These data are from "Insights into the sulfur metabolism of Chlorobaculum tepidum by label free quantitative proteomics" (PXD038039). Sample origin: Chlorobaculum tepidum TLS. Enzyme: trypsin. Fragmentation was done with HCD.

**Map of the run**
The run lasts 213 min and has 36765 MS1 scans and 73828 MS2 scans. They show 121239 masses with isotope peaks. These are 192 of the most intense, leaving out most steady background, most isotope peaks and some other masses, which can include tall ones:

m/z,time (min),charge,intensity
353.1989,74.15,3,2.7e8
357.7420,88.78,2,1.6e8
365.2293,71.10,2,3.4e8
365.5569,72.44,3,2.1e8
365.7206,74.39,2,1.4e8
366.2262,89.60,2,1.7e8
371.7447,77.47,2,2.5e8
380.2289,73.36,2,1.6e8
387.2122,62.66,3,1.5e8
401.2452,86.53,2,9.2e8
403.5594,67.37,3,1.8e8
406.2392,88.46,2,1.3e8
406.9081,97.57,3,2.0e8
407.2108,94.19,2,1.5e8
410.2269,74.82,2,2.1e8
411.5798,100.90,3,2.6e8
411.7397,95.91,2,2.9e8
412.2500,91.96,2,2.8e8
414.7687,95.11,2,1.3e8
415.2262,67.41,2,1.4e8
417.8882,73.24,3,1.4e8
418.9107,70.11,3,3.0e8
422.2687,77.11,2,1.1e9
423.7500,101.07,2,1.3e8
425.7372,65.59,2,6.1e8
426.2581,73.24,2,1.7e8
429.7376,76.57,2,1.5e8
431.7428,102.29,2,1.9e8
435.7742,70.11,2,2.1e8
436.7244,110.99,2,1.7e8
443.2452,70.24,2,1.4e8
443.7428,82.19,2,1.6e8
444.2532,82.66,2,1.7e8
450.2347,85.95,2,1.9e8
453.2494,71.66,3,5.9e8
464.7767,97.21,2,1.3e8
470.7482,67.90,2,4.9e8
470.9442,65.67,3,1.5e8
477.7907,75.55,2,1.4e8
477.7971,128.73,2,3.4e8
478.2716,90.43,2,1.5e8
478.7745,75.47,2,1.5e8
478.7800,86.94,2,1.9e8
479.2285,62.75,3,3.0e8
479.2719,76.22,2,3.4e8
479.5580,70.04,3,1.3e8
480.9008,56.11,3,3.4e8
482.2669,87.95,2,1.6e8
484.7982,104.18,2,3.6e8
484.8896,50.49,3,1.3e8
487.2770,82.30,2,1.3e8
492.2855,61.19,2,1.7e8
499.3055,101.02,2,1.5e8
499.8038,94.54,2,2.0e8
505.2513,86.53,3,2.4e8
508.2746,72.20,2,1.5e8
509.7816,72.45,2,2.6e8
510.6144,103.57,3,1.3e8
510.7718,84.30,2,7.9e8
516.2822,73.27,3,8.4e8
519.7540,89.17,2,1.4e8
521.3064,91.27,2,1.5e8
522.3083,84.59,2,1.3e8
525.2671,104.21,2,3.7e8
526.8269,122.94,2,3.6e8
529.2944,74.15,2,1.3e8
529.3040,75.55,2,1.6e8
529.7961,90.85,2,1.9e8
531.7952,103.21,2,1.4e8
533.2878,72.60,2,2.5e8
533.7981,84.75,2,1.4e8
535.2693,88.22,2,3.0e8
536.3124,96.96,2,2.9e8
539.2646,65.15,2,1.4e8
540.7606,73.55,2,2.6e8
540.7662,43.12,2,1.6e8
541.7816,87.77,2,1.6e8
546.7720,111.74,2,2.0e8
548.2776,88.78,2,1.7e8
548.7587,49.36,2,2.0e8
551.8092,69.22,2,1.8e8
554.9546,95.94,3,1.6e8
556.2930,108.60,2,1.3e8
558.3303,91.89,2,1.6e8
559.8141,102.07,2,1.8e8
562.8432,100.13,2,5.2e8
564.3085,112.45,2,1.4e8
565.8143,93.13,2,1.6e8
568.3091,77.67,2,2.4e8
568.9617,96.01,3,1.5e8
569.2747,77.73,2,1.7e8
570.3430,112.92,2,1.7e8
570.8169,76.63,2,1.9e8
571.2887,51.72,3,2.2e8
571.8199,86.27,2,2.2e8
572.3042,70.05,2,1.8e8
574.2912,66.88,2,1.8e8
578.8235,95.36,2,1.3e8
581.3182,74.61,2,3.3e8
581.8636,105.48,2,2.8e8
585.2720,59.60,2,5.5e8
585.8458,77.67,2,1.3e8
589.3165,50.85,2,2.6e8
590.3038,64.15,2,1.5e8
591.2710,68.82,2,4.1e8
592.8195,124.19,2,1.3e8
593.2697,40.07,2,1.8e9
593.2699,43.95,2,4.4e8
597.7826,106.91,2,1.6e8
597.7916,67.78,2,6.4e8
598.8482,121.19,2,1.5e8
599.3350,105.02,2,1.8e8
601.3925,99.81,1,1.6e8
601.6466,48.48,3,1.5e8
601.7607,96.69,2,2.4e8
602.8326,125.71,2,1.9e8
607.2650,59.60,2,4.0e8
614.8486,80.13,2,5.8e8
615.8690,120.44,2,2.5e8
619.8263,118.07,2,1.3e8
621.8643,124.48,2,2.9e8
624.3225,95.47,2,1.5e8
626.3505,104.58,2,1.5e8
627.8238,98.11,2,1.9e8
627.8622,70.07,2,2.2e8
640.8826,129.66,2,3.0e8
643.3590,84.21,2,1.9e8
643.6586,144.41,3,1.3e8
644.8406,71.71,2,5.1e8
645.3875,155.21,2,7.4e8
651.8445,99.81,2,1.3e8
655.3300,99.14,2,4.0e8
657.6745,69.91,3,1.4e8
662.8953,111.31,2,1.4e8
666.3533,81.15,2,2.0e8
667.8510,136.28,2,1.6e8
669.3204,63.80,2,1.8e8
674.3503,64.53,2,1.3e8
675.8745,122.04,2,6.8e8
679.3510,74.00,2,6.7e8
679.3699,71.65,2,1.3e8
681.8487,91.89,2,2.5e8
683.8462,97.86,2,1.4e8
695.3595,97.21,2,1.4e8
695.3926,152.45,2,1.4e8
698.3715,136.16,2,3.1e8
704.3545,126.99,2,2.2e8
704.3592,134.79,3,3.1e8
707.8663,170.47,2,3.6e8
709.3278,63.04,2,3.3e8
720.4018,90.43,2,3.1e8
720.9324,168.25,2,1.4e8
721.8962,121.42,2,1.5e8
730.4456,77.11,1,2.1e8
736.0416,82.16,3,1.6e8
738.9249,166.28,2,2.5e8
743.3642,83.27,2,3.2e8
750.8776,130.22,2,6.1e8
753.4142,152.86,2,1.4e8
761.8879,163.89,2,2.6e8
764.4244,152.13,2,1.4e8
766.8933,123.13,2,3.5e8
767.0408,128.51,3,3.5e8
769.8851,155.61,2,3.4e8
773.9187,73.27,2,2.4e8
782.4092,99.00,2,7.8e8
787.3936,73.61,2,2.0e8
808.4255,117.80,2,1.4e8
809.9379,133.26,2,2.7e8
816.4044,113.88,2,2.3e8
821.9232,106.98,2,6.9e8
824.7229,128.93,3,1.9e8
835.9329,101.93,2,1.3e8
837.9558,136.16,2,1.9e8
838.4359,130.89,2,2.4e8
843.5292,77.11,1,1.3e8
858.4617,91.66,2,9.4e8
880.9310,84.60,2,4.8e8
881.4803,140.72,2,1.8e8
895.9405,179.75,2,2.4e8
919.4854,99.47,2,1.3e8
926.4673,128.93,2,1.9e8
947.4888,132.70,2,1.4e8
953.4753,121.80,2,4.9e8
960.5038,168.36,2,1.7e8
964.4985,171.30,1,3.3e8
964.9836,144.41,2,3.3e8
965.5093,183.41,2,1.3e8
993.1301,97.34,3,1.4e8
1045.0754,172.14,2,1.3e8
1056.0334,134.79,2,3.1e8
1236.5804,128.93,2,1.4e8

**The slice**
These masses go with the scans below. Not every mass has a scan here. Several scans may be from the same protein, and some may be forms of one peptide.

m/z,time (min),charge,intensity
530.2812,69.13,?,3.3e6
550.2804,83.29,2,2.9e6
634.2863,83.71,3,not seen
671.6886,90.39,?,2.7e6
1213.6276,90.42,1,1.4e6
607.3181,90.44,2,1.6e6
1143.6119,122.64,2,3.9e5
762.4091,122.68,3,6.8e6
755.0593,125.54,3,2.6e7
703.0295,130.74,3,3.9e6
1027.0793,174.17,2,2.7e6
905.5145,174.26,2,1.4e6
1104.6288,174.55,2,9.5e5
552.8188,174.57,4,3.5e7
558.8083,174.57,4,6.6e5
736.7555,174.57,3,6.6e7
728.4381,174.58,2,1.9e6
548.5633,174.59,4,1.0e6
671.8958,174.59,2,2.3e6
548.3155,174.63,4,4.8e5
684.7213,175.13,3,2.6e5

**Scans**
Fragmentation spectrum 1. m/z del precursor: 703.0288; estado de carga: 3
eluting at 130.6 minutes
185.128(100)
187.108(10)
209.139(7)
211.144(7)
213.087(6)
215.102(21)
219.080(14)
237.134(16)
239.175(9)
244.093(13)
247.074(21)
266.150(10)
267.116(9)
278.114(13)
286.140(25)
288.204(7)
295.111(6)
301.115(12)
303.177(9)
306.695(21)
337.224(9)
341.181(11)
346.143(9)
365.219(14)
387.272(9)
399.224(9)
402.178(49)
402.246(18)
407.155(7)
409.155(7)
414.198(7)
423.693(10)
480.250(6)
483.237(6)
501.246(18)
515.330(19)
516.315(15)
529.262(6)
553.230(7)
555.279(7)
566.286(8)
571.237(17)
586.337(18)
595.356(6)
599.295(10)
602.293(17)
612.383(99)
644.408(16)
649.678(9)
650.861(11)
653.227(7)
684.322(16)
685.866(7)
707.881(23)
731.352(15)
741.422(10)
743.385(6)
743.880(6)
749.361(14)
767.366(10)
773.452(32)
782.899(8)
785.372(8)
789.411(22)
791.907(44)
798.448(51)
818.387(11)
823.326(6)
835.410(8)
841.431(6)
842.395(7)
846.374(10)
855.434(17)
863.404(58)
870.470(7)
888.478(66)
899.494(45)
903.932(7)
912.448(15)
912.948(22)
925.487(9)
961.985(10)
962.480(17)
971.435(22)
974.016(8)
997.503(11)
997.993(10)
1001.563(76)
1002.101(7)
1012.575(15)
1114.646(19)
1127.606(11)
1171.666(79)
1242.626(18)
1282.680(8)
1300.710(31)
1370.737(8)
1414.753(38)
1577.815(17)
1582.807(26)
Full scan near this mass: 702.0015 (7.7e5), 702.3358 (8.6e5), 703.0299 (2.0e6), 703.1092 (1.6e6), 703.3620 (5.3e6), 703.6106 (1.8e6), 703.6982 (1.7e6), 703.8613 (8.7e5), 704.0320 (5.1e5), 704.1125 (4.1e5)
Peptide: IAVDMYNEGLIDEKEVLR
Match confidence: 99%
From: Pyruvate, phosphate dikinase (ppd, Q8KBV0)
Identified fragments:
| m/z | ion |
|---|---|
| 185.128 | b2 |
| 286.140 | internal AVD |
| 288.204 | y2 |
| 301.115 | internal NEG |
| 346.143 | internal VDM |
| 387.272 | y3 |
| 399.224 | b4 |
| 407.155 | internal YNE |
| 409.155 | internal MYN |
| 414.198 | internal NEGL |
| 516.315 | y4 |
| 586.337 | y10²⁺ |
| 644.408 | y5 |
| 650.861 | y11²⁺ |
| 707.881 | y12²⁺ |
| 773.452 | y6 |
| 789.411 | y13²⁺ |
| 870.470 | y7-H2O |
| 888.478 | y7 |
| 903.932 | y15-NH3²⁺ |
| 912.448 | y15²⁺ |
| 912.948 | y15²⁺+i |
| 961.985 | y16²⁺ |
| 962.480 | y16²⁺+i |
| 997.503 | y17²⁺ |
| 1001.563 | y8 |
| 1114.646 | y9 |
| 1171.666 | y10 |
| 1300.710 | y11 |
| 1414.753 | y12 |
| 1577.815 | y13 |
Likely interfering peptide: TYHVTFNPPAVPDKDDLTGEPLVQR, 4+, precursor 703.11. Ions: y2 303.177, b3 402.178, y3 402.246, b4 501.246, y4 515.330, b5 602.293, y5 612.383, y6 741.422, b6 749.361, y7 798.448, b7 863.404, y8 899.494, y9 1012.575, y10 1127.606, y11 1242.626, y14 1582.807

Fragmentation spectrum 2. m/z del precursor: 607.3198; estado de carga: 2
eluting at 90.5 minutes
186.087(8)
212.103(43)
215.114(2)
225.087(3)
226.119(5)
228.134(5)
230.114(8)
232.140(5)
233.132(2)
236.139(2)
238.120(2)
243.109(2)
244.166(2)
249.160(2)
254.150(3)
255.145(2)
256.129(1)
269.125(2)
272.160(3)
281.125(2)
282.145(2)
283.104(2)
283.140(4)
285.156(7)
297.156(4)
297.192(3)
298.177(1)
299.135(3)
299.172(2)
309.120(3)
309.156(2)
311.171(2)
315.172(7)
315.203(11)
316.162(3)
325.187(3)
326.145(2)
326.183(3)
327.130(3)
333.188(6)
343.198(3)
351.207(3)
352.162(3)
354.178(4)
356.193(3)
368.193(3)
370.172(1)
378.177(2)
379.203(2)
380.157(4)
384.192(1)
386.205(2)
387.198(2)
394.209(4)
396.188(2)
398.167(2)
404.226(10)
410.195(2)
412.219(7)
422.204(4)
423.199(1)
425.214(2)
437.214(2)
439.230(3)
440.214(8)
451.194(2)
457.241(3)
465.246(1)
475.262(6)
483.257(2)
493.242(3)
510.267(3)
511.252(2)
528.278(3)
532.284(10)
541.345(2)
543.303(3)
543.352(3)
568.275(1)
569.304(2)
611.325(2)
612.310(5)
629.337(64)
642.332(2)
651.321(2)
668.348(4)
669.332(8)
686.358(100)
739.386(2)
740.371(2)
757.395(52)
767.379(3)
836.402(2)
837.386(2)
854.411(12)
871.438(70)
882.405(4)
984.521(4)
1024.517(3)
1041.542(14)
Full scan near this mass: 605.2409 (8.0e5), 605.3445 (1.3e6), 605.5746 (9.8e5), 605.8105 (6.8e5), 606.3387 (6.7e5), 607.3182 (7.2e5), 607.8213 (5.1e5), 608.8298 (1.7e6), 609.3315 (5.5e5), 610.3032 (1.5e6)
Peptide: ATGLNAGPGAATGR
Match confidence: 99%
From: Pyruvate, phosphate dikinase (ppd, Q8KBV0)
Identified fragments:
| m/z | ion |
|---|---|
| 186.087 | internal NA |
| 212.103 | b3-H2O |
| 215.114 | y2-NH3 |
| 226.119 | internal AGP |
| 228.134 | internal LN |
| 230.114 | b3 |
| 232.140 | y2 |
| 243.109 | internal NAG |
| 254.150 | internal TGL-H2O |
| 272.160 | internal TGL |
| 283.140 | internal AGPG |
| 285.156 | internal GLN |
| 297.156 | internal PGAA |
| 299.172 | internal LNA |
| 315.172 | y7²⁺ |
| 315.203 | a4 |
| 316.162 | y3-NH3 |
| 325.187 | b4-H2O |
| 333.188 | y3 |
| 343.198 | b4 |
| 356.193 | internal GLNA |
| 379.203 | y9²⁺ |
| 386.205 | internal TGLN |
| 387.198 | y4-NH3 |
| 404.226 | y4 |
| 439.230 | b5-H2O |
| 440.214 | b5-NH3 |
| 457.241 | b5 |
| 475.262 | y5 |
| 510.267 | b6-H2O |
| 511.252 | b6-NH3 |
| 528.278 | b6 |
| 532.284 | y6 |
| 568.275 | b7-NH3 |
| 611.325 | y7-H2O |
| 612.310 | y7-NH3 |
| 629.337 | y7 |
| 668.348 | y8-H2O |
| 669.332 | y8-NH3 |
| 686.358 | y8 |
| 740.371 | y9-NH3 |
| 757.395 | y9 |
| 854.411 | y10-NH3 |
| 871.438 | y10 |
| 984.521 | y11 |
| 1024.517 | y12-NH3 |
| 1041.542 | y12 |

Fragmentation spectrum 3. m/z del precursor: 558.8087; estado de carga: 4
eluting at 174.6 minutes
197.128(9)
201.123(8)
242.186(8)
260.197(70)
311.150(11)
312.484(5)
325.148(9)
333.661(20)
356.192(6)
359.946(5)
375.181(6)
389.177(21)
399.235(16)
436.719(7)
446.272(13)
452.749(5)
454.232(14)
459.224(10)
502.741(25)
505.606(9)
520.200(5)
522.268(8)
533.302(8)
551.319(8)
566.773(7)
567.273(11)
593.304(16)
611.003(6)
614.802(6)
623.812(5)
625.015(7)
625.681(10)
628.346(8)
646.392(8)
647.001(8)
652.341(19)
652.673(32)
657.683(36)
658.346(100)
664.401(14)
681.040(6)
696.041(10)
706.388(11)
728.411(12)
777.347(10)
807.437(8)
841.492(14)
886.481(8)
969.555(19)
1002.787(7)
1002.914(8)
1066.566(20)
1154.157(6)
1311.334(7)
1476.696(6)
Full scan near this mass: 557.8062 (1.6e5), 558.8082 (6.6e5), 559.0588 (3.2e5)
Peptide: RIEPEQLNQLLRPVFDLK and an aluminium ion in place of three protons (+23.958 Da), position not fixed by the fragments
Match confidence: 40%
From: Pyruvate, phosphate dikinase (ppd, Q8KBV0), if the peptide is right
Identified fragments:
| m/z | ion |
|---|---|
| 242.186 | y2-H2O |
| 260.197 | y2 |
| 325.148 | b5²⁺ |
| 356.192 | internal QLN |
| 389.177 | b6²⁺ |
| 399.235 | b3 |
| 459.224 | internal PVFD |
| 502.741 | b8²⁺ |
| 505.606 | b12³⁺ |
| 566.773 | b9²⁺ |
| 614.802 | b10-NH3²⁺ |
| 658.346 | b16³⁺ |
| 696.041 | b17³⁺ |
| 777.347 | b6 |

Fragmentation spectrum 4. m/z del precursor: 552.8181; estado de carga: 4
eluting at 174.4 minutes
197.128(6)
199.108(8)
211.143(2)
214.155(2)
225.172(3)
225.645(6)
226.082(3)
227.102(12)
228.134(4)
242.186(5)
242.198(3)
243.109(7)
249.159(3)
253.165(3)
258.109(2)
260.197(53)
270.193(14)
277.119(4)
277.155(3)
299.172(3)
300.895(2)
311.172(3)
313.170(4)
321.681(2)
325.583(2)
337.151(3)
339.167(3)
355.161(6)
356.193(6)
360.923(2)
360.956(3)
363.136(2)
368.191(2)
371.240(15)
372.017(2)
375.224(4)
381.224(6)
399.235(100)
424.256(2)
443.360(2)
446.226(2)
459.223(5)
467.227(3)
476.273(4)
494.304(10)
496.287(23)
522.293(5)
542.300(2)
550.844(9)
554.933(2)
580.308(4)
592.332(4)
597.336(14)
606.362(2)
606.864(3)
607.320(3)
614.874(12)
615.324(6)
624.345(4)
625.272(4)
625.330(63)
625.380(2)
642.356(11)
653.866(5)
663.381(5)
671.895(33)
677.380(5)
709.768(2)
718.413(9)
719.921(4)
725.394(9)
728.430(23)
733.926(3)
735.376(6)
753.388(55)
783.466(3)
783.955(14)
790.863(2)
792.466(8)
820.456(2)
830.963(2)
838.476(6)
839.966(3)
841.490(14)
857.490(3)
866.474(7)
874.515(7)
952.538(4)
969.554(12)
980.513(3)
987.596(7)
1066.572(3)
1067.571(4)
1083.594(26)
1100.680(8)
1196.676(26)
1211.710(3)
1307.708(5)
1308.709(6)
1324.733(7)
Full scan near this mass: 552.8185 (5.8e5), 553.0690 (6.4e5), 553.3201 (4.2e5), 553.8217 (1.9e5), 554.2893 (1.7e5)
Peptide: RIEPEQLNQLLRPVFDLK
Match confidence: 99%
From: Pyruvate, phosphate dikinase (ppd, Q8KBV0)
Identified fragments:
| m/z | ion |
|---|---|
| 197.128 | internal PV |
| 199.108 | internal EP-CO |
| 227.102 | internal EP |
| 228.134 | internal LN |
| 242.186 | y2-H2O |
| 242.198 | a2 |
| 243.109 | internal NQ |
| 253.165 | b2-NH3 |
| 258.109 | internal EQ |
| 260.197 | y2 |
| 270.193 | b2 |
| 313.170 | b5²⁺ |
| 337.151 | internal PEQ-H2O |
| 355.161 | internal PEQ |
| 356.193 | internal QLN |
| 368.191 | b6-H2O²⁺ |
| 371.240 | a3 |
| 375.224 | y3 |
| 381.224 | b3-H2O |
| 399.235 | b3 |
| 459.223 | internal PVFD |
| 494.304 | y8²⁺ |
| 496.287 | b4 |
| 522.293 | y4 |
| 550.844 | y9²⁺ |
| 597.336 | a5 |
| 606.362 | y10-NH3²⁺ |
| 607.320 | b5-H2O |
| 614.874 | y10²⁺ |
| 625.330 | b5 |
| 663.381 | y11-NH3²⁺ |
| 671.895 | y11²⁺ |
| 718.413 | y6 |
| 719.921 | y12-NH3²⁺ |
| 725.394 | a6 |
| 735.376 | b6-H2O |
| 753.388 | b6 |
| 783.466 | y13-H2O²⁺ |
| 783.955 | y13-NH3²⁺ |
| 792.466 | y13²⁺ |
| 838.476 | a7 |
| 857.490 | y7-NH3 |
| 866.474 | b7 |
| 874.515 | y7 |
| 980.513 | b8 |
| 987.596 | y8 |
| 1100.680 | y9 |
| 1211.710 | y10-NH3 |

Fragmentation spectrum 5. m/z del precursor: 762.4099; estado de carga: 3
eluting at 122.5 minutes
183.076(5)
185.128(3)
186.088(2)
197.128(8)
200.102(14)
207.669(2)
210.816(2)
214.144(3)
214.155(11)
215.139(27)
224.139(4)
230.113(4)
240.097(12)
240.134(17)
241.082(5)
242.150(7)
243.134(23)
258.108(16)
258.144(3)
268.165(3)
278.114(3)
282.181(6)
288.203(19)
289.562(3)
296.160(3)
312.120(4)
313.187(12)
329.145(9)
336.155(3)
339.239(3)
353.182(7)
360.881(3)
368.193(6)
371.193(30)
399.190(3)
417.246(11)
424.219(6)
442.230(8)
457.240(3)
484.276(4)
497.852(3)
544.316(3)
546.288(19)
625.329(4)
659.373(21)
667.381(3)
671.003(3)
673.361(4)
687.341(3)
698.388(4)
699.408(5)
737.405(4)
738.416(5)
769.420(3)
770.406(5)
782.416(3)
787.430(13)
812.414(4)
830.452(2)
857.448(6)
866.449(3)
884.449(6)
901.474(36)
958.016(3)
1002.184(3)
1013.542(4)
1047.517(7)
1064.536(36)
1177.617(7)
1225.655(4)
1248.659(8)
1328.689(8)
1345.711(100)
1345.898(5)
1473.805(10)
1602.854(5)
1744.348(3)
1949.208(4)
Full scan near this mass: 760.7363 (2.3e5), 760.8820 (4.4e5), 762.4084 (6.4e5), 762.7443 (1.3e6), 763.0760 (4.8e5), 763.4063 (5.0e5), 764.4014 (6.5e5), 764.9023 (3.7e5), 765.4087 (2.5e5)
Peptide: IEQLAQEKPAIYNQLEEIR
Match confidence: 99%
From: Pyruvate, phosphate dikinase (ppd, Q8KBV0)
Identified fragments:
| m/z | ion |
|---|---|
| 185.128 | internal LA |
| 200.102 | internal AQ |
| 214.155 | internal QL-CO |
| 215.139 | a2 |
| 230.113 | internal EQ-CO |
| 240.097 | internal EQ-H2O |
| 240.134 | internal EK-H2O |
| 242.150 | internal QL |
| 243.134 | b2 |
| 258.108 | internal EQ |
| 258.144 | internal EK |
| 278.114 | internal YN |
| 282.181 | internal PAI |
| 288.203 | y2 |
| 313.187 | internal QLA |
| 329.145 | internal AQE |
| 353.182 | b3-H2O |
| 371.193 | b3 |
| 417.246 | y3 |
| 442.230 | internal EQLA |
| 457.240 | internal AQEK |
| 484.276 | b4 |
| 546.288 | y4 |
| 659.373 | y5 |
| 673.361 | y11²⁺ |
| 687.341 | internal PAIYNQ |
| 737.405 | y12²⁺ |
| 769.420 | y6-H2O |
| 770.406 | y6-NH3 |
| 787.430 | y6 |
| 812.414 | b7 |
| 857.448 | y14-NH3²⁺ |
| 884.449 | y7-NH3 |
| 901.474 | y7 |
| 958.016 | y16²⁺ |
| 1013.542 | y17-NH3²⁺ |
| 1047.517 | y8-NH3 |
| 1064.536 | y8 |
| 1177.617 | y9 |
| 1248.659 | y10 |
| 1328.689 | y11-NH3 |
| 1345.711 | y11 |
| 1473.805 | y12 |
| 1602.854 | y13 |

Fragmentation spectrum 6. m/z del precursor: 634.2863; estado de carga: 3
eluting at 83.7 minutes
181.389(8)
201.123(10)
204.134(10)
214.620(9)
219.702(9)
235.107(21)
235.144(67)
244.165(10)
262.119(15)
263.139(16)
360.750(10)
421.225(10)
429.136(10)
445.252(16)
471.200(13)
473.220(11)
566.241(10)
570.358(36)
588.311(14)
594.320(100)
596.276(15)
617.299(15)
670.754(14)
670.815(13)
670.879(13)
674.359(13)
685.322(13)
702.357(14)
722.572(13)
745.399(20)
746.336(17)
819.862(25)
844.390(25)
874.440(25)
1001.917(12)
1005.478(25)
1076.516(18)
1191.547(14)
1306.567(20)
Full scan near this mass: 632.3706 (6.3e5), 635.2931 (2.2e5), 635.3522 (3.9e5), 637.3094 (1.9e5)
Peptide: VYFNADDAMEANARGEK
Match confidence: 99%
From: Pyruvate, phosphate dikinase (ppd, Q8KBV0)
Identified fragments:
| m/z | ion |
|---|---|
| 235.144 | a2 |
| 263.139 | b2 |
| 596.276 | y11²⁺ |
| 674.359 | y6 |
| 745.399 | y7 |
| 746.336 | y14²⁺ |
| 819.862 | y15²⁺ |
| 874.440 | y8 |
| 1005.478 | y9 |
| 1076.516 | y10 |
| 1191.547 | y11 |
| 1306.567 | y12 |

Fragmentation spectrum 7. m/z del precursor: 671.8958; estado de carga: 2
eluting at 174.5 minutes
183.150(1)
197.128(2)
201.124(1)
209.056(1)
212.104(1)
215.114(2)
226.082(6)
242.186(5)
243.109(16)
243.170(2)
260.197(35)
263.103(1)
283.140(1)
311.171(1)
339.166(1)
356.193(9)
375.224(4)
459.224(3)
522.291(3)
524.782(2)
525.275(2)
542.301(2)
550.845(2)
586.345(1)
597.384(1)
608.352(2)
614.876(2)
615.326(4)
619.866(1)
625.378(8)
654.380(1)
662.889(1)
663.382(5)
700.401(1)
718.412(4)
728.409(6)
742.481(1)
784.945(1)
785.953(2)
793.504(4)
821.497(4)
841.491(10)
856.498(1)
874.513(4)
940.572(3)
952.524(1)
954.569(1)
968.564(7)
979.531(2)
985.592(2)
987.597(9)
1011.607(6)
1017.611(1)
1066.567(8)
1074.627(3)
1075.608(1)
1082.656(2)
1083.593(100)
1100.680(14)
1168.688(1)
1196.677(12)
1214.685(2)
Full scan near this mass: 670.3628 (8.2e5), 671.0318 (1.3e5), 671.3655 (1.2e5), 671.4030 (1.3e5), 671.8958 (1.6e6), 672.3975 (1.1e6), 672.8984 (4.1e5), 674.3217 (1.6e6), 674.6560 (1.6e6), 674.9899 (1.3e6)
Relative to scan 4, this peptide measures about 865.47 Da lighter. The two peak together, so the shorter may have broken off the longer in the ion source. Shared peaks include that scan's y3, y4, y6, y7, y8, y9, y9²⁺ and y10²⁺.
Peptide: NQLLRPVFDLK
Match confidence: 99%
From: Pyruvate, phosphate dikinase (ppd, Q8KBV0)
Identified fragments:
| m/z | ion |
|---|---|
| 197.128 | internal PV |
| 215.114 | a2 |
| 226.082 | b2-NH3 |
| 242.186 | y2-H2O |
| 243.109 | b2 |
| 243.170 | y2-NH3 |
| 260.197 | y2 |
| 263.103 | internal FD |
| 339.166 | b3-NH3 |
| 356.193 | b3 |
| 375.224 | y3 |
| 459.224 | internal PVFD |
| 522.291 | y4 |
| 542.301 | b9²⁺ |
| 550.845 | y9²⁺ |
| 597.384 | a5 |
| 608.352 | b5-NH3 |
| 614.876 | y10²⁺ |
| 625.378 | b5 |
| 662.889 | p-H2O²⁺ |
| 663.382 | p-NH3²⁺ |
| 700.401 | y6-H2O |
| 718.412 | y6 |
| 793.504 | a7 |
| 821.497 | b7 |
| 856.498 | y7-H2O |
| 874.513 | y7 |
| 940.572 | a8 |
| 968.564 | b8 |
| 987.597 | y8 |
| 1066.567 | b9-NH3 |
| 1083.593 | b9 |
| 1100.680 | y9 |
| 1168.688 | a10 |
| 1196.677 | b10 |

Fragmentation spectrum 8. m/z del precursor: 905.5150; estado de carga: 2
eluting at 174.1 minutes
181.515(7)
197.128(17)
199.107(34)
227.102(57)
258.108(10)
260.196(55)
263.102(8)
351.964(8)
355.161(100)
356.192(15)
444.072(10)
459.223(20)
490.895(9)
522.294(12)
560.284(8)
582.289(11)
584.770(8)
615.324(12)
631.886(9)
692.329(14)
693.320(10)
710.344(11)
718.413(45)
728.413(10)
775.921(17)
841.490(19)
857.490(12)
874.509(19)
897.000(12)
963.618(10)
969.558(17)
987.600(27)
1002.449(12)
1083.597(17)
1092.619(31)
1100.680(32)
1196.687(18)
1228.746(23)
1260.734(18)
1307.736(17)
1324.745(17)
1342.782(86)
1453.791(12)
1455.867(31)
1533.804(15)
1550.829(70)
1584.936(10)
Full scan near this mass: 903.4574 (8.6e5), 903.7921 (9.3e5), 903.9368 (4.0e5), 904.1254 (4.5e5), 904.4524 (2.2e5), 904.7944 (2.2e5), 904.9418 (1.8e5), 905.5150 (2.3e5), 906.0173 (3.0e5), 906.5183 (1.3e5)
Relative to scan 4, the neutral mass is about 398.23 Da lighter. Recurring here: scan 4's y2, y4, y6, y7, y8 and y9. Shifted by that mass: scan 4's b5 to 227.102 (b2 here), b6 to 355.161 (b3 here), b8 to 582.289 (b5 here).
Peptide: PEQLNQLLRPVFDLK
Match confidence: 99%
From: Pyruvate, phosphate dikinase (ppd, Q8KBV0)
Identified fragments:
| m/z | ion |
|---|---|
| 197.128 | internal PV |
| 199.107 | a2 |
| 227.102 | b2 |
| 258.108 | internal EQ |
| 260.196 | y2 |
| 263.102 | internal FD |
| 355.161 | b3 |
| 356.192 | internal QLN |
| 459.223 | internal PVFD |
| 522.294 | y4 |
| 582.289 | b5 |
| 692.329 | b6-H2O |
| 693.320 | b6-NH3 |
| 710.344 | b6 |
| 718.413 | y6 |
| 775.921 | b13²⁺ |
| 857.490 | y7-NH3 |
| 874.509 | y7 |
| 897.000 | p-NH3²⁺ |
| 987.600 | y8 |
| 1092.619 | b9 |
| 1100.680 | y9 |
| 1228.746 | y10 |
| 1342.782 | y11 |
| 1455.867 | y12 |
| 1533.804 | b13-NH3 |
| 1550.829 | b13 |

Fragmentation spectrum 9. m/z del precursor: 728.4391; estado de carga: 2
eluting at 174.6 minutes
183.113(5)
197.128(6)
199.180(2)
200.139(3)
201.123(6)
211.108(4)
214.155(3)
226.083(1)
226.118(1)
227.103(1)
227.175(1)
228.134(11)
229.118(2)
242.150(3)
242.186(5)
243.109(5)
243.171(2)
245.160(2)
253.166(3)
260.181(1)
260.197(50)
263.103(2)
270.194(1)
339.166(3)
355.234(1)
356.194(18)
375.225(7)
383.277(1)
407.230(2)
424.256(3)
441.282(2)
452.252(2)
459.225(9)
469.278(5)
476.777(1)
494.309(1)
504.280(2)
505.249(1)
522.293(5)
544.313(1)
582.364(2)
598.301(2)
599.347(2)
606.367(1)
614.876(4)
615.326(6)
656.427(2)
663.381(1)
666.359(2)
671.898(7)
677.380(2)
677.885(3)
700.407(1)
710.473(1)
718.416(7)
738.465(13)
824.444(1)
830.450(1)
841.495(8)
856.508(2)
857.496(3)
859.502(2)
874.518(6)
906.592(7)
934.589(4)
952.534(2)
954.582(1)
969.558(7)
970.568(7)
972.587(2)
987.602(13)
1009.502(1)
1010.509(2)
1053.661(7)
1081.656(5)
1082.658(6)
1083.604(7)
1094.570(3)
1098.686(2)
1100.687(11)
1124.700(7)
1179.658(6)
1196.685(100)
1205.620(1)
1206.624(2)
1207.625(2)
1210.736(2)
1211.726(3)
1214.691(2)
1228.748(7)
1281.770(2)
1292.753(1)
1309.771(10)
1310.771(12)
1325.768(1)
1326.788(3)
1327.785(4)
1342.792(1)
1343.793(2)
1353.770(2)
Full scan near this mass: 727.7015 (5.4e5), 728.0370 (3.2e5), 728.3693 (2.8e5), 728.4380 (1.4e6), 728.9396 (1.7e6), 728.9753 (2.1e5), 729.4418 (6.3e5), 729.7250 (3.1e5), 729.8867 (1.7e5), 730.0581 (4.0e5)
Relative to scan 7, this peptide measures about 113.09 Da heavier. The two peak together, so the shorter may have broken off the longer in the ion source. Recurring here: that scan's y2, y3, y4, y6, y7, y8, y9 and y10²⁺. Shifted by that mass: that scan's b2 to 356.194 (b3 here), b3 to 469.278 (b4 here), b5 to 738.465 (b6 here), b7 to 934.589 (b8 here), b8 to 1081.656 (b9 here).
Peptide: LNQLLRPVFDLK
Match confidence: 99%
From: Pyruvate, phosphate dikinase (ppd, Q8KBV0)
Identified fragments:
| m/z | ion |
|---|---|
| 197.128 | internal PV |
| 199.180 | internal LL-CO |
| 200.139 | a2 |
| 201.123 | internal DL-CO |
| 211.108 | b2-NH3 |
| 214.155 | internal QL-CO |
| 227.175 | internal LL |
| 228.134 | b2 |
| 229.118 | internal DL |
| 242.150 | internal QL |
| 242.186 | y2-H2O |
| 243.109 | internal NQ |
| 243.171 | y2-NH3 |
| 260.197 | y2 |
| 263.103 | internal FD |
| 270.194 | internal LR |
| 339.166 | b3-NH3 |
| 355.234 | internal QLL |
| 356.194 | b3 |
| 375.225 | y3 |
| 383.277 | internal LLR |
| 441.282 | a4 |
| 452.252 | b4-NH3 |
| 459.225 | internal PVFD |
| 469.278 | b4 |
| 494.309 | y8²⁺ |
| 504.280 | y4-H2O |
| 522.293 | y4 |
| 582.364 | b5 |
| 606.367 | y10-NH3²⁺ |
| 614.876 | y10²⁺ |
| 663.381 | y11-NH3²⁺ |
| 671.898 | y11²⁺ |
| 700.407 | y6-H2O |
| 710.473 | a6 |
| 718.416 | y6 |
| 738.465 | b6 |
| 856.508 | y7-H2O |
| 857.496 | y7-NH3 |
| 874.518 | y7 |
| 906.592 | a8 |
| 934.589 | b8 |
| 970.568 | y8-NH3 |
| 987.602 | y8 |
| 1053.661 | a9 |
| 1081.656 | b9 |
| 1082.658 | b9+i |
| 1100.687 | y9 |
| 1179.658 | b10-NH3 |
| 1196.685 | b10 |
| 1210.736 | y10-H2O |
| 1211.726 | y10-NH3 |
| 1228.748 | y10 |
| 1281.770 | a11 |
| 1309.771 | b11 |
| 1310.771 | b11+i |
| 1325.768 | y11-NH3 |
| 1342.792 | y11 |
| 1343.793 | y11+i |

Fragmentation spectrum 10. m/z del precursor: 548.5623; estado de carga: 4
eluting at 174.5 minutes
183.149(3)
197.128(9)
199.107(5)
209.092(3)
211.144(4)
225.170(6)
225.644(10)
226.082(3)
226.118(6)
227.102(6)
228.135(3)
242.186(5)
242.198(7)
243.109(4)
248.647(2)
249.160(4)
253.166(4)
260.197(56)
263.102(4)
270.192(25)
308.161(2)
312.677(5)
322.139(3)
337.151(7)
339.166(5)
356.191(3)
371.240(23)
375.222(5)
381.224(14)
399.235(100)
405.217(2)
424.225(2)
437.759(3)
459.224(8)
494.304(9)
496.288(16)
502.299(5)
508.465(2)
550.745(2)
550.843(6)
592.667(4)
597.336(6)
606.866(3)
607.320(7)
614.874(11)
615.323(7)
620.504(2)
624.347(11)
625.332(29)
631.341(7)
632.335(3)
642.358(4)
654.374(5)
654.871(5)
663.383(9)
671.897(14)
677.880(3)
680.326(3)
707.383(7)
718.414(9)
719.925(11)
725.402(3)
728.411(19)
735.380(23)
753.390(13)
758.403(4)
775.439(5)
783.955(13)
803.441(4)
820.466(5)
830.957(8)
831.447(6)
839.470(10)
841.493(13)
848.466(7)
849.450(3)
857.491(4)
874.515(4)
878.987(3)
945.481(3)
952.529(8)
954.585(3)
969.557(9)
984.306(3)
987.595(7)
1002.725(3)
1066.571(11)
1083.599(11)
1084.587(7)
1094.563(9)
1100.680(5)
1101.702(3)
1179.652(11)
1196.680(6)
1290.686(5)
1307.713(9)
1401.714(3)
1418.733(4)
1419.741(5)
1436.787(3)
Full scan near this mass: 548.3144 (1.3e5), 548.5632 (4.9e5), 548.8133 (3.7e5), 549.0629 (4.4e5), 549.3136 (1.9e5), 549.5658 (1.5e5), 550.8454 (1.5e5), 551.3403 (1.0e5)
Relative to scan 4, the neutral mass is about 17.02 Da lighter. Shared peaks include scan 4's y3, y6, y7, y8, y8²⁺, y9, y9²⁺ and y10²⁺. Moved by the same mass, divided by the ion's charge: scan 4's y11²⁺ to 663.383, y13²⁺ to 783.955.
Peptide: RIEPEQLN[Ammonia-loss]QLLRPVFDLK
Match confidence: 70%
From: Pyruvate, phosphate dikinase (ppd, Q8KBV0), if the peptide is right
Identified fragments:
| m/z | ion |
|---|---|
| 197.128 | internal PV |
| 199.107 | internal EP-CO |
| 209.092 | internal EP-H2O |
| 226.082 | internal N[Ammonia-loss]Q |
| 227.102 | internal EP |
| 242.186 | y2-H2O |
| 242.198 | a2 |
| 248.647 | b4²⁺ |
| 253.166 | b2-NH3 |
| 260.197 | y2 |
| 263.102 | internal FD |
| 270.192 | b2 |
| 339.166 | internal QLN[Ammonia-loss] |
| 371.240 | a3 |
| 375.222 | y3 |
| 381.224 | b3-H2O |
| 399.235 | b3 |
| 437.759 | y7²⁺ |
| 459.224 | internal PVFD |
| 494.304 | y8²⁺ |
| 496.288 | b4 |
| 550.843 | y9²⁺ |
| 597.336 | a5 |
| 607.320 | b5-H2O |
| 614.874 | y10²⁺ |
| 625.332 | b5 |
| 654.374 | y11-H2O²⁺ |
| 654.871 | y11-NH3²⁺ |
| 663.383 | y11²⁺ |
| 718.414 | y6 |
| 719.925 | y12²⁺ |
| 728.411 | b12-H2O²⁺ |
| 735.380 | b6-H2O |
| 753.390 | b6 |
| 775.439 | y13-NH3²⁺ |
| 783.955 | y13²⁺ |
| 839.470 | y14-H2O²⁺ |
| 848.466 | y14²⁺ |
| 849.450 | b7-NH3 |
| 857.491 | y7-NH3 |
| 874.515 | y7 |
| 945.481 | b8-H2O |
| 987.595 | y8 |
| 1100.680 | y9 |

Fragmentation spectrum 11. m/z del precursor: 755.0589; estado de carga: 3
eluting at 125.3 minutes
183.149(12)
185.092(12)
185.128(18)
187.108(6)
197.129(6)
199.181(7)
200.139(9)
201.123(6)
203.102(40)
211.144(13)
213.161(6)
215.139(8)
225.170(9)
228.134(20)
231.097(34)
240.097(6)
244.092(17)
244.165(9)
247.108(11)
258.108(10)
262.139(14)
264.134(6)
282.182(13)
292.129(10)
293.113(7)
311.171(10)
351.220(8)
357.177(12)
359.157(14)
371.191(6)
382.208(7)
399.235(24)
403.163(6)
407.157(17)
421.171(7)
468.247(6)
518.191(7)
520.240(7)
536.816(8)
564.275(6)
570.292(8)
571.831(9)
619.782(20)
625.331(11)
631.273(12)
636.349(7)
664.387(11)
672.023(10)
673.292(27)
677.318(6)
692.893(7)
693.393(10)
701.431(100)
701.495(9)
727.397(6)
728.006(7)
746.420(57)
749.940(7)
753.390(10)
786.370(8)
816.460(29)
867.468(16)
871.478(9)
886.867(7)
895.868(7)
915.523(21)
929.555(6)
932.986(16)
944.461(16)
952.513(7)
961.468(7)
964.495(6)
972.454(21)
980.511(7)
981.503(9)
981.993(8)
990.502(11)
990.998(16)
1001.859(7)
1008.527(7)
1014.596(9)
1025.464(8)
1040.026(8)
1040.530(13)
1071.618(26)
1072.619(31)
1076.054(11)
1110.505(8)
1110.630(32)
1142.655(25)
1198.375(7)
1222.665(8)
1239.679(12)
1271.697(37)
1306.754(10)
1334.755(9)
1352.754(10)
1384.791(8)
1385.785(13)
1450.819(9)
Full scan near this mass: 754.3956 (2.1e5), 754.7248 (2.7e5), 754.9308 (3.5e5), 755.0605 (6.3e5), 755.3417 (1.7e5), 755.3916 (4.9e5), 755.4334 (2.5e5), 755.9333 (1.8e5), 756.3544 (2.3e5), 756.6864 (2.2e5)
Against scan 1, this peptide measures about 156.09 Da heavier. The peaks in common include that scan's b2. Moved by the same mass, divided by the ion's charge: scan 1's y6 to 929.555 (y7 here), y10²⁺ to 664.387 (y11²⁺ here), y13²⁺ to 867.468 (y14²⁺ here), y15²⁺ to 990.502 (y16²⁺ here), y16²⁺ to 1040.026 (y17²⁺ here).
Peptide: IAVDMYNEGLIDEKEVLRR
Match confidence: 90%
From: Pyruvate, phosphate dikinase (ppd, Q8KBV0)
Identified fragments:
| m/z | ion |
|---|---|
| 185.128 | b2 |
| 664.387 | y11²⁺ |
| 867.468 | y14²⁺ |
| 929.555 | y7 |
| 932.986 | y15²⁺ |
| 981.503 | y16-H2O²⁺ |
| 981.993 | y16-NH3²⁺ |
| 990.502 | y16²⁺ |
| 990.998 | y16²⁺+i |
| 1040.026 | y17²⁺ |
| 1040.530 | y17²⁺+i |
Likely interfering peptide: TEQYENLIEAGVVDPTKVTR, 3+, precursor 754.72. Ions: b2 231.097, b3 359.157, y6 701.431, y7 816.460, y8 915.523, y9 1014.596, y10 1071.618, y11 1142.655, y12 1271.697, y13 1384.791

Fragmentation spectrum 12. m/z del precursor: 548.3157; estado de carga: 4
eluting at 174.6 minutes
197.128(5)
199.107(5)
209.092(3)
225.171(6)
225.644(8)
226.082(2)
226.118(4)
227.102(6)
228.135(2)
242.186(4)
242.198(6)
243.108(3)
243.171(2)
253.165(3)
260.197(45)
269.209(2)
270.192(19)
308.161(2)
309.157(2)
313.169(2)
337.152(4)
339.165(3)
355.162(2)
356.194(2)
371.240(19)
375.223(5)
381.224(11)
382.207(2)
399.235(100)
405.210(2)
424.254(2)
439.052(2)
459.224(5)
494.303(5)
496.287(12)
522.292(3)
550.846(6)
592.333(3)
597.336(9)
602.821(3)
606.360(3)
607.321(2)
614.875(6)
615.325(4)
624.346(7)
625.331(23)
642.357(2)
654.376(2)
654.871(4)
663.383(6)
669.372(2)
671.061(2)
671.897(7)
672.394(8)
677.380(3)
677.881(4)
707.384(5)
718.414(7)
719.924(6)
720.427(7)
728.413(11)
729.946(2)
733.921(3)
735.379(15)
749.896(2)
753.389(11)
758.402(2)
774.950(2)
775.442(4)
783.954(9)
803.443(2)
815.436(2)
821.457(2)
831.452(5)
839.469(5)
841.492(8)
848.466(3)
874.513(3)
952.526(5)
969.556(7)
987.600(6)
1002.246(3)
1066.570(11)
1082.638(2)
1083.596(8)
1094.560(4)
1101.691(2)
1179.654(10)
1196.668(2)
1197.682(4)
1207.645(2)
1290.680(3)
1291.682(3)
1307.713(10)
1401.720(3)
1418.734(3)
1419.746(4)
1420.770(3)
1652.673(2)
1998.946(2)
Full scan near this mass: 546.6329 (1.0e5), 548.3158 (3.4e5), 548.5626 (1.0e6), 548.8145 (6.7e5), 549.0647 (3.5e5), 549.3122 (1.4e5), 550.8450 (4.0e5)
Peptide: none found

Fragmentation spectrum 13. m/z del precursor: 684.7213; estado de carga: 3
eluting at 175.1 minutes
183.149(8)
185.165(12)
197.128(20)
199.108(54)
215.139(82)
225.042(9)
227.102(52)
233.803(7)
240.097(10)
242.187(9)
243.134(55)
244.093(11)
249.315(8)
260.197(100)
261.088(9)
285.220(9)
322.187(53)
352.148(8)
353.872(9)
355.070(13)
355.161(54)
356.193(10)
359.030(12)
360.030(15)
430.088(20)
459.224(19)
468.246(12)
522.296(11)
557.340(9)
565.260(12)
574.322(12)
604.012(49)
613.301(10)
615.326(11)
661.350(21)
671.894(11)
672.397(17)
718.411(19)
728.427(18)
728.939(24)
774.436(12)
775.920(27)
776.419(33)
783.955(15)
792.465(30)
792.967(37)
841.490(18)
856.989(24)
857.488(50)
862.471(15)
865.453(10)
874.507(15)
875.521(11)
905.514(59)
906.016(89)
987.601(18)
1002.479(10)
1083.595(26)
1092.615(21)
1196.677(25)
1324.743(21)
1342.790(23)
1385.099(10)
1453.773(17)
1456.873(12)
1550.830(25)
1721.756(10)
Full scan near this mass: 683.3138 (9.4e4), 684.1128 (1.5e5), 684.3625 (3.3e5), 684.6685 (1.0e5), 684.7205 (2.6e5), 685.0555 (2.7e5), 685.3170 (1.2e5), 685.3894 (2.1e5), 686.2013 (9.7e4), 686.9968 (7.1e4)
Relative to scan 4, this peptide measures about 156.10 Da lighter. Shared peaks include that scan's y2, y4, y6, y7, y8, y11²⁺ and y13²⁺. Shifted by that mass: that scan's b3 to 243.134 (b2 here).
Peptide: IEPEQLNQLLRPVFDLK
Match confidence: 99%
From: Pyruvate, phosphate dikinase (ppd, Q8KBV0)
Identified fragments:
| m/z | ion |
|---|---|
| 215.139 | a2 |
| 242.187 | y2-H2O |
| 243.134 | b2 |
| 260.197 | y2 |
| 355.161 | internal PEQ |
| 356.193 | internal QLN |
| 459.224 | internal PVFD |
| 468.246 | internal PEQL |
| 522.296 | y4 |
| 604.012 | y15³⁺ |
| 671.894 | y11²⁺ |
| 672.397 | y11²⁺+i |
| 718.411 | y6 |
| 783.955 | y13-NH3²⁺ |
| 792.465 | y13²⁺ |
| 792.967 | y13²⁺+i |
| 856.989 | y14²⁺ |
| 857.488 | y7-NH3 |
| 874.507 | y7 |
| 905.514 | y15²⁺ |
| 906.016 | y15²⁺+i |
| 987.601 | y8 |
| 1342.790 | y11 |

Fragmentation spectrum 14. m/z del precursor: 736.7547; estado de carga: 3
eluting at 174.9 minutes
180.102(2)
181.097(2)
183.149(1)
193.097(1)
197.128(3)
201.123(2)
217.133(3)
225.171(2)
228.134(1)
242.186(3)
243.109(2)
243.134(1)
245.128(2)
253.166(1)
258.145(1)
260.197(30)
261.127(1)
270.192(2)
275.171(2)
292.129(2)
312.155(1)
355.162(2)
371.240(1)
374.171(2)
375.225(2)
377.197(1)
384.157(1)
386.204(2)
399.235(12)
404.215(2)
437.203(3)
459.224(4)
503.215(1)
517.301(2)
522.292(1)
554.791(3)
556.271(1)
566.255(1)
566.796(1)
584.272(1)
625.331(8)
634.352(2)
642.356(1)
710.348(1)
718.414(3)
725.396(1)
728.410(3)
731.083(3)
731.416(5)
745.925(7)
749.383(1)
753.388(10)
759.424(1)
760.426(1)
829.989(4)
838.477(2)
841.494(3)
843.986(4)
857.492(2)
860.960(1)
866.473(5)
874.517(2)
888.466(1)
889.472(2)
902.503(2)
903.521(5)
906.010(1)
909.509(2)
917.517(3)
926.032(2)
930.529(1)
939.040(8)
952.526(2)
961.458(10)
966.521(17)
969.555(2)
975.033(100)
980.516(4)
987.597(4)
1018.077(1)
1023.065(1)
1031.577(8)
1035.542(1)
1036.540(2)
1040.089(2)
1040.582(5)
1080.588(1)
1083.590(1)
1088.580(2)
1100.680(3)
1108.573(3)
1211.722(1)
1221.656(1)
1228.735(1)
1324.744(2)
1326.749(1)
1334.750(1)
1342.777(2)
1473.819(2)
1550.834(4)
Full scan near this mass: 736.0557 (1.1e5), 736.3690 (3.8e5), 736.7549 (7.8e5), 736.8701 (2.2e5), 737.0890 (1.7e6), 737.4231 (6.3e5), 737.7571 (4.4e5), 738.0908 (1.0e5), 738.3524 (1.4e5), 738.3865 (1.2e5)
Same neutral mass as scan 4, in a different charge state. Recurring here: that scan's b8, y2, y3, y4, y6, y7, y8 and y9.
Peptide: RIEPEQLNQLLRPVFDLK
Match confidence: 99%
From: Pyruvate, phosphate dikinase (ppd, Q8KBV0)
Identified fragments:
| m/z | ion |
|---|---|
| 197.128 | internal PV |
| 228.134 | internal LN |
| 242.186 | y2-H2O |
| 243.109 | internal NQ |
| 243.134 | internal IE |
| 253.166 | b2-NH3 |
| 260.197 | y2 |
| 270.192 | b2 |
| 355.162 | internal PEQ |
| 371.240 | a3 |
| 375.225 | y3 |
| 377.197 | b6²⁺ |
| 399.235 | b3 |
| 459.224 | internal PVFD |
| 522.292 | y4 |
| 554.791 | b9²⁺ |
| 625.331 | b5 |
| 710.348 | internal PEQLNQ |
| 718.414 | y6 |
| 725.396 | a6 |
| 731.083 | p-NH3³⁺ |
| 731.416 | p-NH3³⁺+i |
| 745.925 | b12²⁺ |
| 753.388 | b6 |
| 838.477 | a7 |
| 843.986 | b14²⁺ |
| 857.492 | y7-NH3 |
| 866.473 | b7 |
| 874.517 | y7 |
| 917.517 | b15²⁺ |
| 952.526 | a8 |
| 966.521 | b16-NH3²⁺ |
| 975.033 | b16²⁺ |
| 980.516 | b8 |
| 987.597 | y8 |
| 1023.065 | b17-NH3²⁺ |
| 1031.577 | b17²⁺ |
| 1100.680 | y9 |
| 1108.573 | b9 |
| 1211.722 | y10-NH3 |
| 1221.656 | b10 |
| 1228.735 | y10 |
| 1334.750 | b11 |
| 1342.777 | y11 |
| 1473.819 | b12-NH3 |

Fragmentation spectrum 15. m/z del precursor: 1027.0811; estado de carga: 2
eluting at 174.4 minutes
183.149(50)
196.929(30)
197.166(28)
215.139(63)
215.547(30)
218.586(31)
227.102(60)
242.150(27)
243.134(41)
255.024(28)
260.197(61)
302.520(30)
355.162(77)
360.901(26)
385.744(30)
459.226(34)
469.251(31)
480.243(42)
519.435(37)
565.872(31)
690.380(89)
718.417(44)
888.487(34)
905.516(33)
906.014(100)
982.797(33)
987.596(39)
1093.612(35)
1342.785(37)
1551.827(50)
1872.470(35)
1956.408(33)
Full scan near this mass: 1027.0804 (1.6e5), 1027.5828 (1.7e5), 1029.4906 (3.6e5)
Peptide: IEPEQLNQLLRPVFDLK isolated at M+1
Match confidence: 85%
From: Pyruvate, phosphate dikinase (ppd, Q8KBV0)
Identified fragments:
| m/z | ion |
|---|---|
| 215.139 | a2 |
| 243.134 | b2 |
| 260.197 | y2 |
| 355.162 | internal PEQ |
| 459.226 | internal PVFD |
| 718.417 | y6 |
| 905.516 | y15²⁺ |
| 906.014 | y15²⁺+i |
| 987.596 | y8 |
| 1342.785 | y11 |

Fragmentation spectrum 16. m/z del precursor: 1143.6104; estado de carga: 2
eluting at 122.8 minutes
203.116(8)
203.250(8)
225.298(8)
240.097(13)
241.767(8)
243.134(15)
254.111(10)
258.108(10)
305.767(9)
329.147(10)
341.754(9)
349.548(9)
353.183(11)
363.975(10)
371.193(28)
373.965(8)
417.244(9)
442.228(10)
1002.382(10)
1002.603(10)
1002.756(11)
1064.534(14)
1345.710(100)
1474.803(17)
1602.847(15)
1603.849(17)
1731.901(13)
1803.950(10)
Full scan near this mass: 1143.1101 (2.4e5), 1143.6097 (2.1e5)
Peptide: IEQLAQEKPAIYNQLEEIR isolated at M+1
Match confidence: 90%
From: Pyruvate, phosphate dikinase (ppd, Q8KBV0)
Identified fragments:
| m/z | ion |
|---|---|
| 240.097 | internal EQ-H2O |
| 243.134 | b2 |
| 258.108 | internal EQ |
| 329.147 | internal AQE |
| 353.183 | b3-H2O |
| 371.193 | b3 |
| 417.244 | y3 |
| 442.228 | internal EQLA |
| 1064.534 | y8 |
| 1345.710 | y11 |
| 1602.847 | y13 |
| 1603.849 | y13+i |

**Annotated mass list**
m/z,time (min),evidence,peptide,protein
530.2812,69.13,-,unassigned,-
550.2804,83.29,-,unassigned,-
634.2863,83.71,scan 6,VYFNADDAMEANARGEK,ppd
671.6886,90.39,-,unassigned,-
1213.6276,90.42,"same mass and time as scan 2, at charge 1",ATGLNAGPGAATGR,ppd
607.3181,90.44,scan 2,ATGLNAGPGAATGR,ppd
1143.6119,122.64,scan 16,IEQLAQEKPAIYNQLEEIR isolated at M+1,ppd
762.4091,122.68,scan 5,IEQLAQEKPAIYNQLEEIR,ppd
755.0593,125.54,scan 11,IAVDMYNEGLIDEKEVLRR,ppd
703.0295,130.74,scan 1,IAVDMYNEGLIDEKEVLR,ppd
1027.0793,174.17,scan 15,IEPEQLNQLLRPVFDLK isolated at M+1,ppd
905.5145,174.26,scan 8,PEQLNQLLRPVFDLK,ppd
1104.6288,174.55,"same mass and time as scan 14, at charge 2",RIEPEQLNQLLRPVFDLK,ppd
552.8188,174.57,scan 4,RIEPEQLNQLLRPVFDLK,ppd
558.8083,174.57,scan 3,RIEPEQLNQLLRPVFDLK + an aluminium ion in place of three protons (+23.958 Da) (site open) (only a guess),"ppd, if the peptide is right"
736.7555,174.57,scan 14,RIEPEQLNQLLRPVFDLK,ppd
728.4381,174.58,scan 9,LNQLLRPVFDLK,ppd
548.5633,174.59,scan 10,RIEPEQLN[Ammonia-loss]QLLRPVFDLK (uncertain),"ppd, if the peptide is right"
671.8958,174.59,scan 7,NQLLRPVFDLK,ppd
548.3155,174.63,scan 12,unassigned,-
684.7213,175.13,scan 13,IEPEQLNQLLRPVFDLK,ppd

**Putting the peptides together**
- Scans 1, 2, 4, 5, 6, 7, 8, 9, 11, 13, 14, 15 and 16: 10 peptides of Pyruvate, phosphate dikinase (ppd, Q8KBV0). These scans cover residues 313-331, 371-406 and 419-449 of its 915 residues. Scans 3 and 10 may belong here too.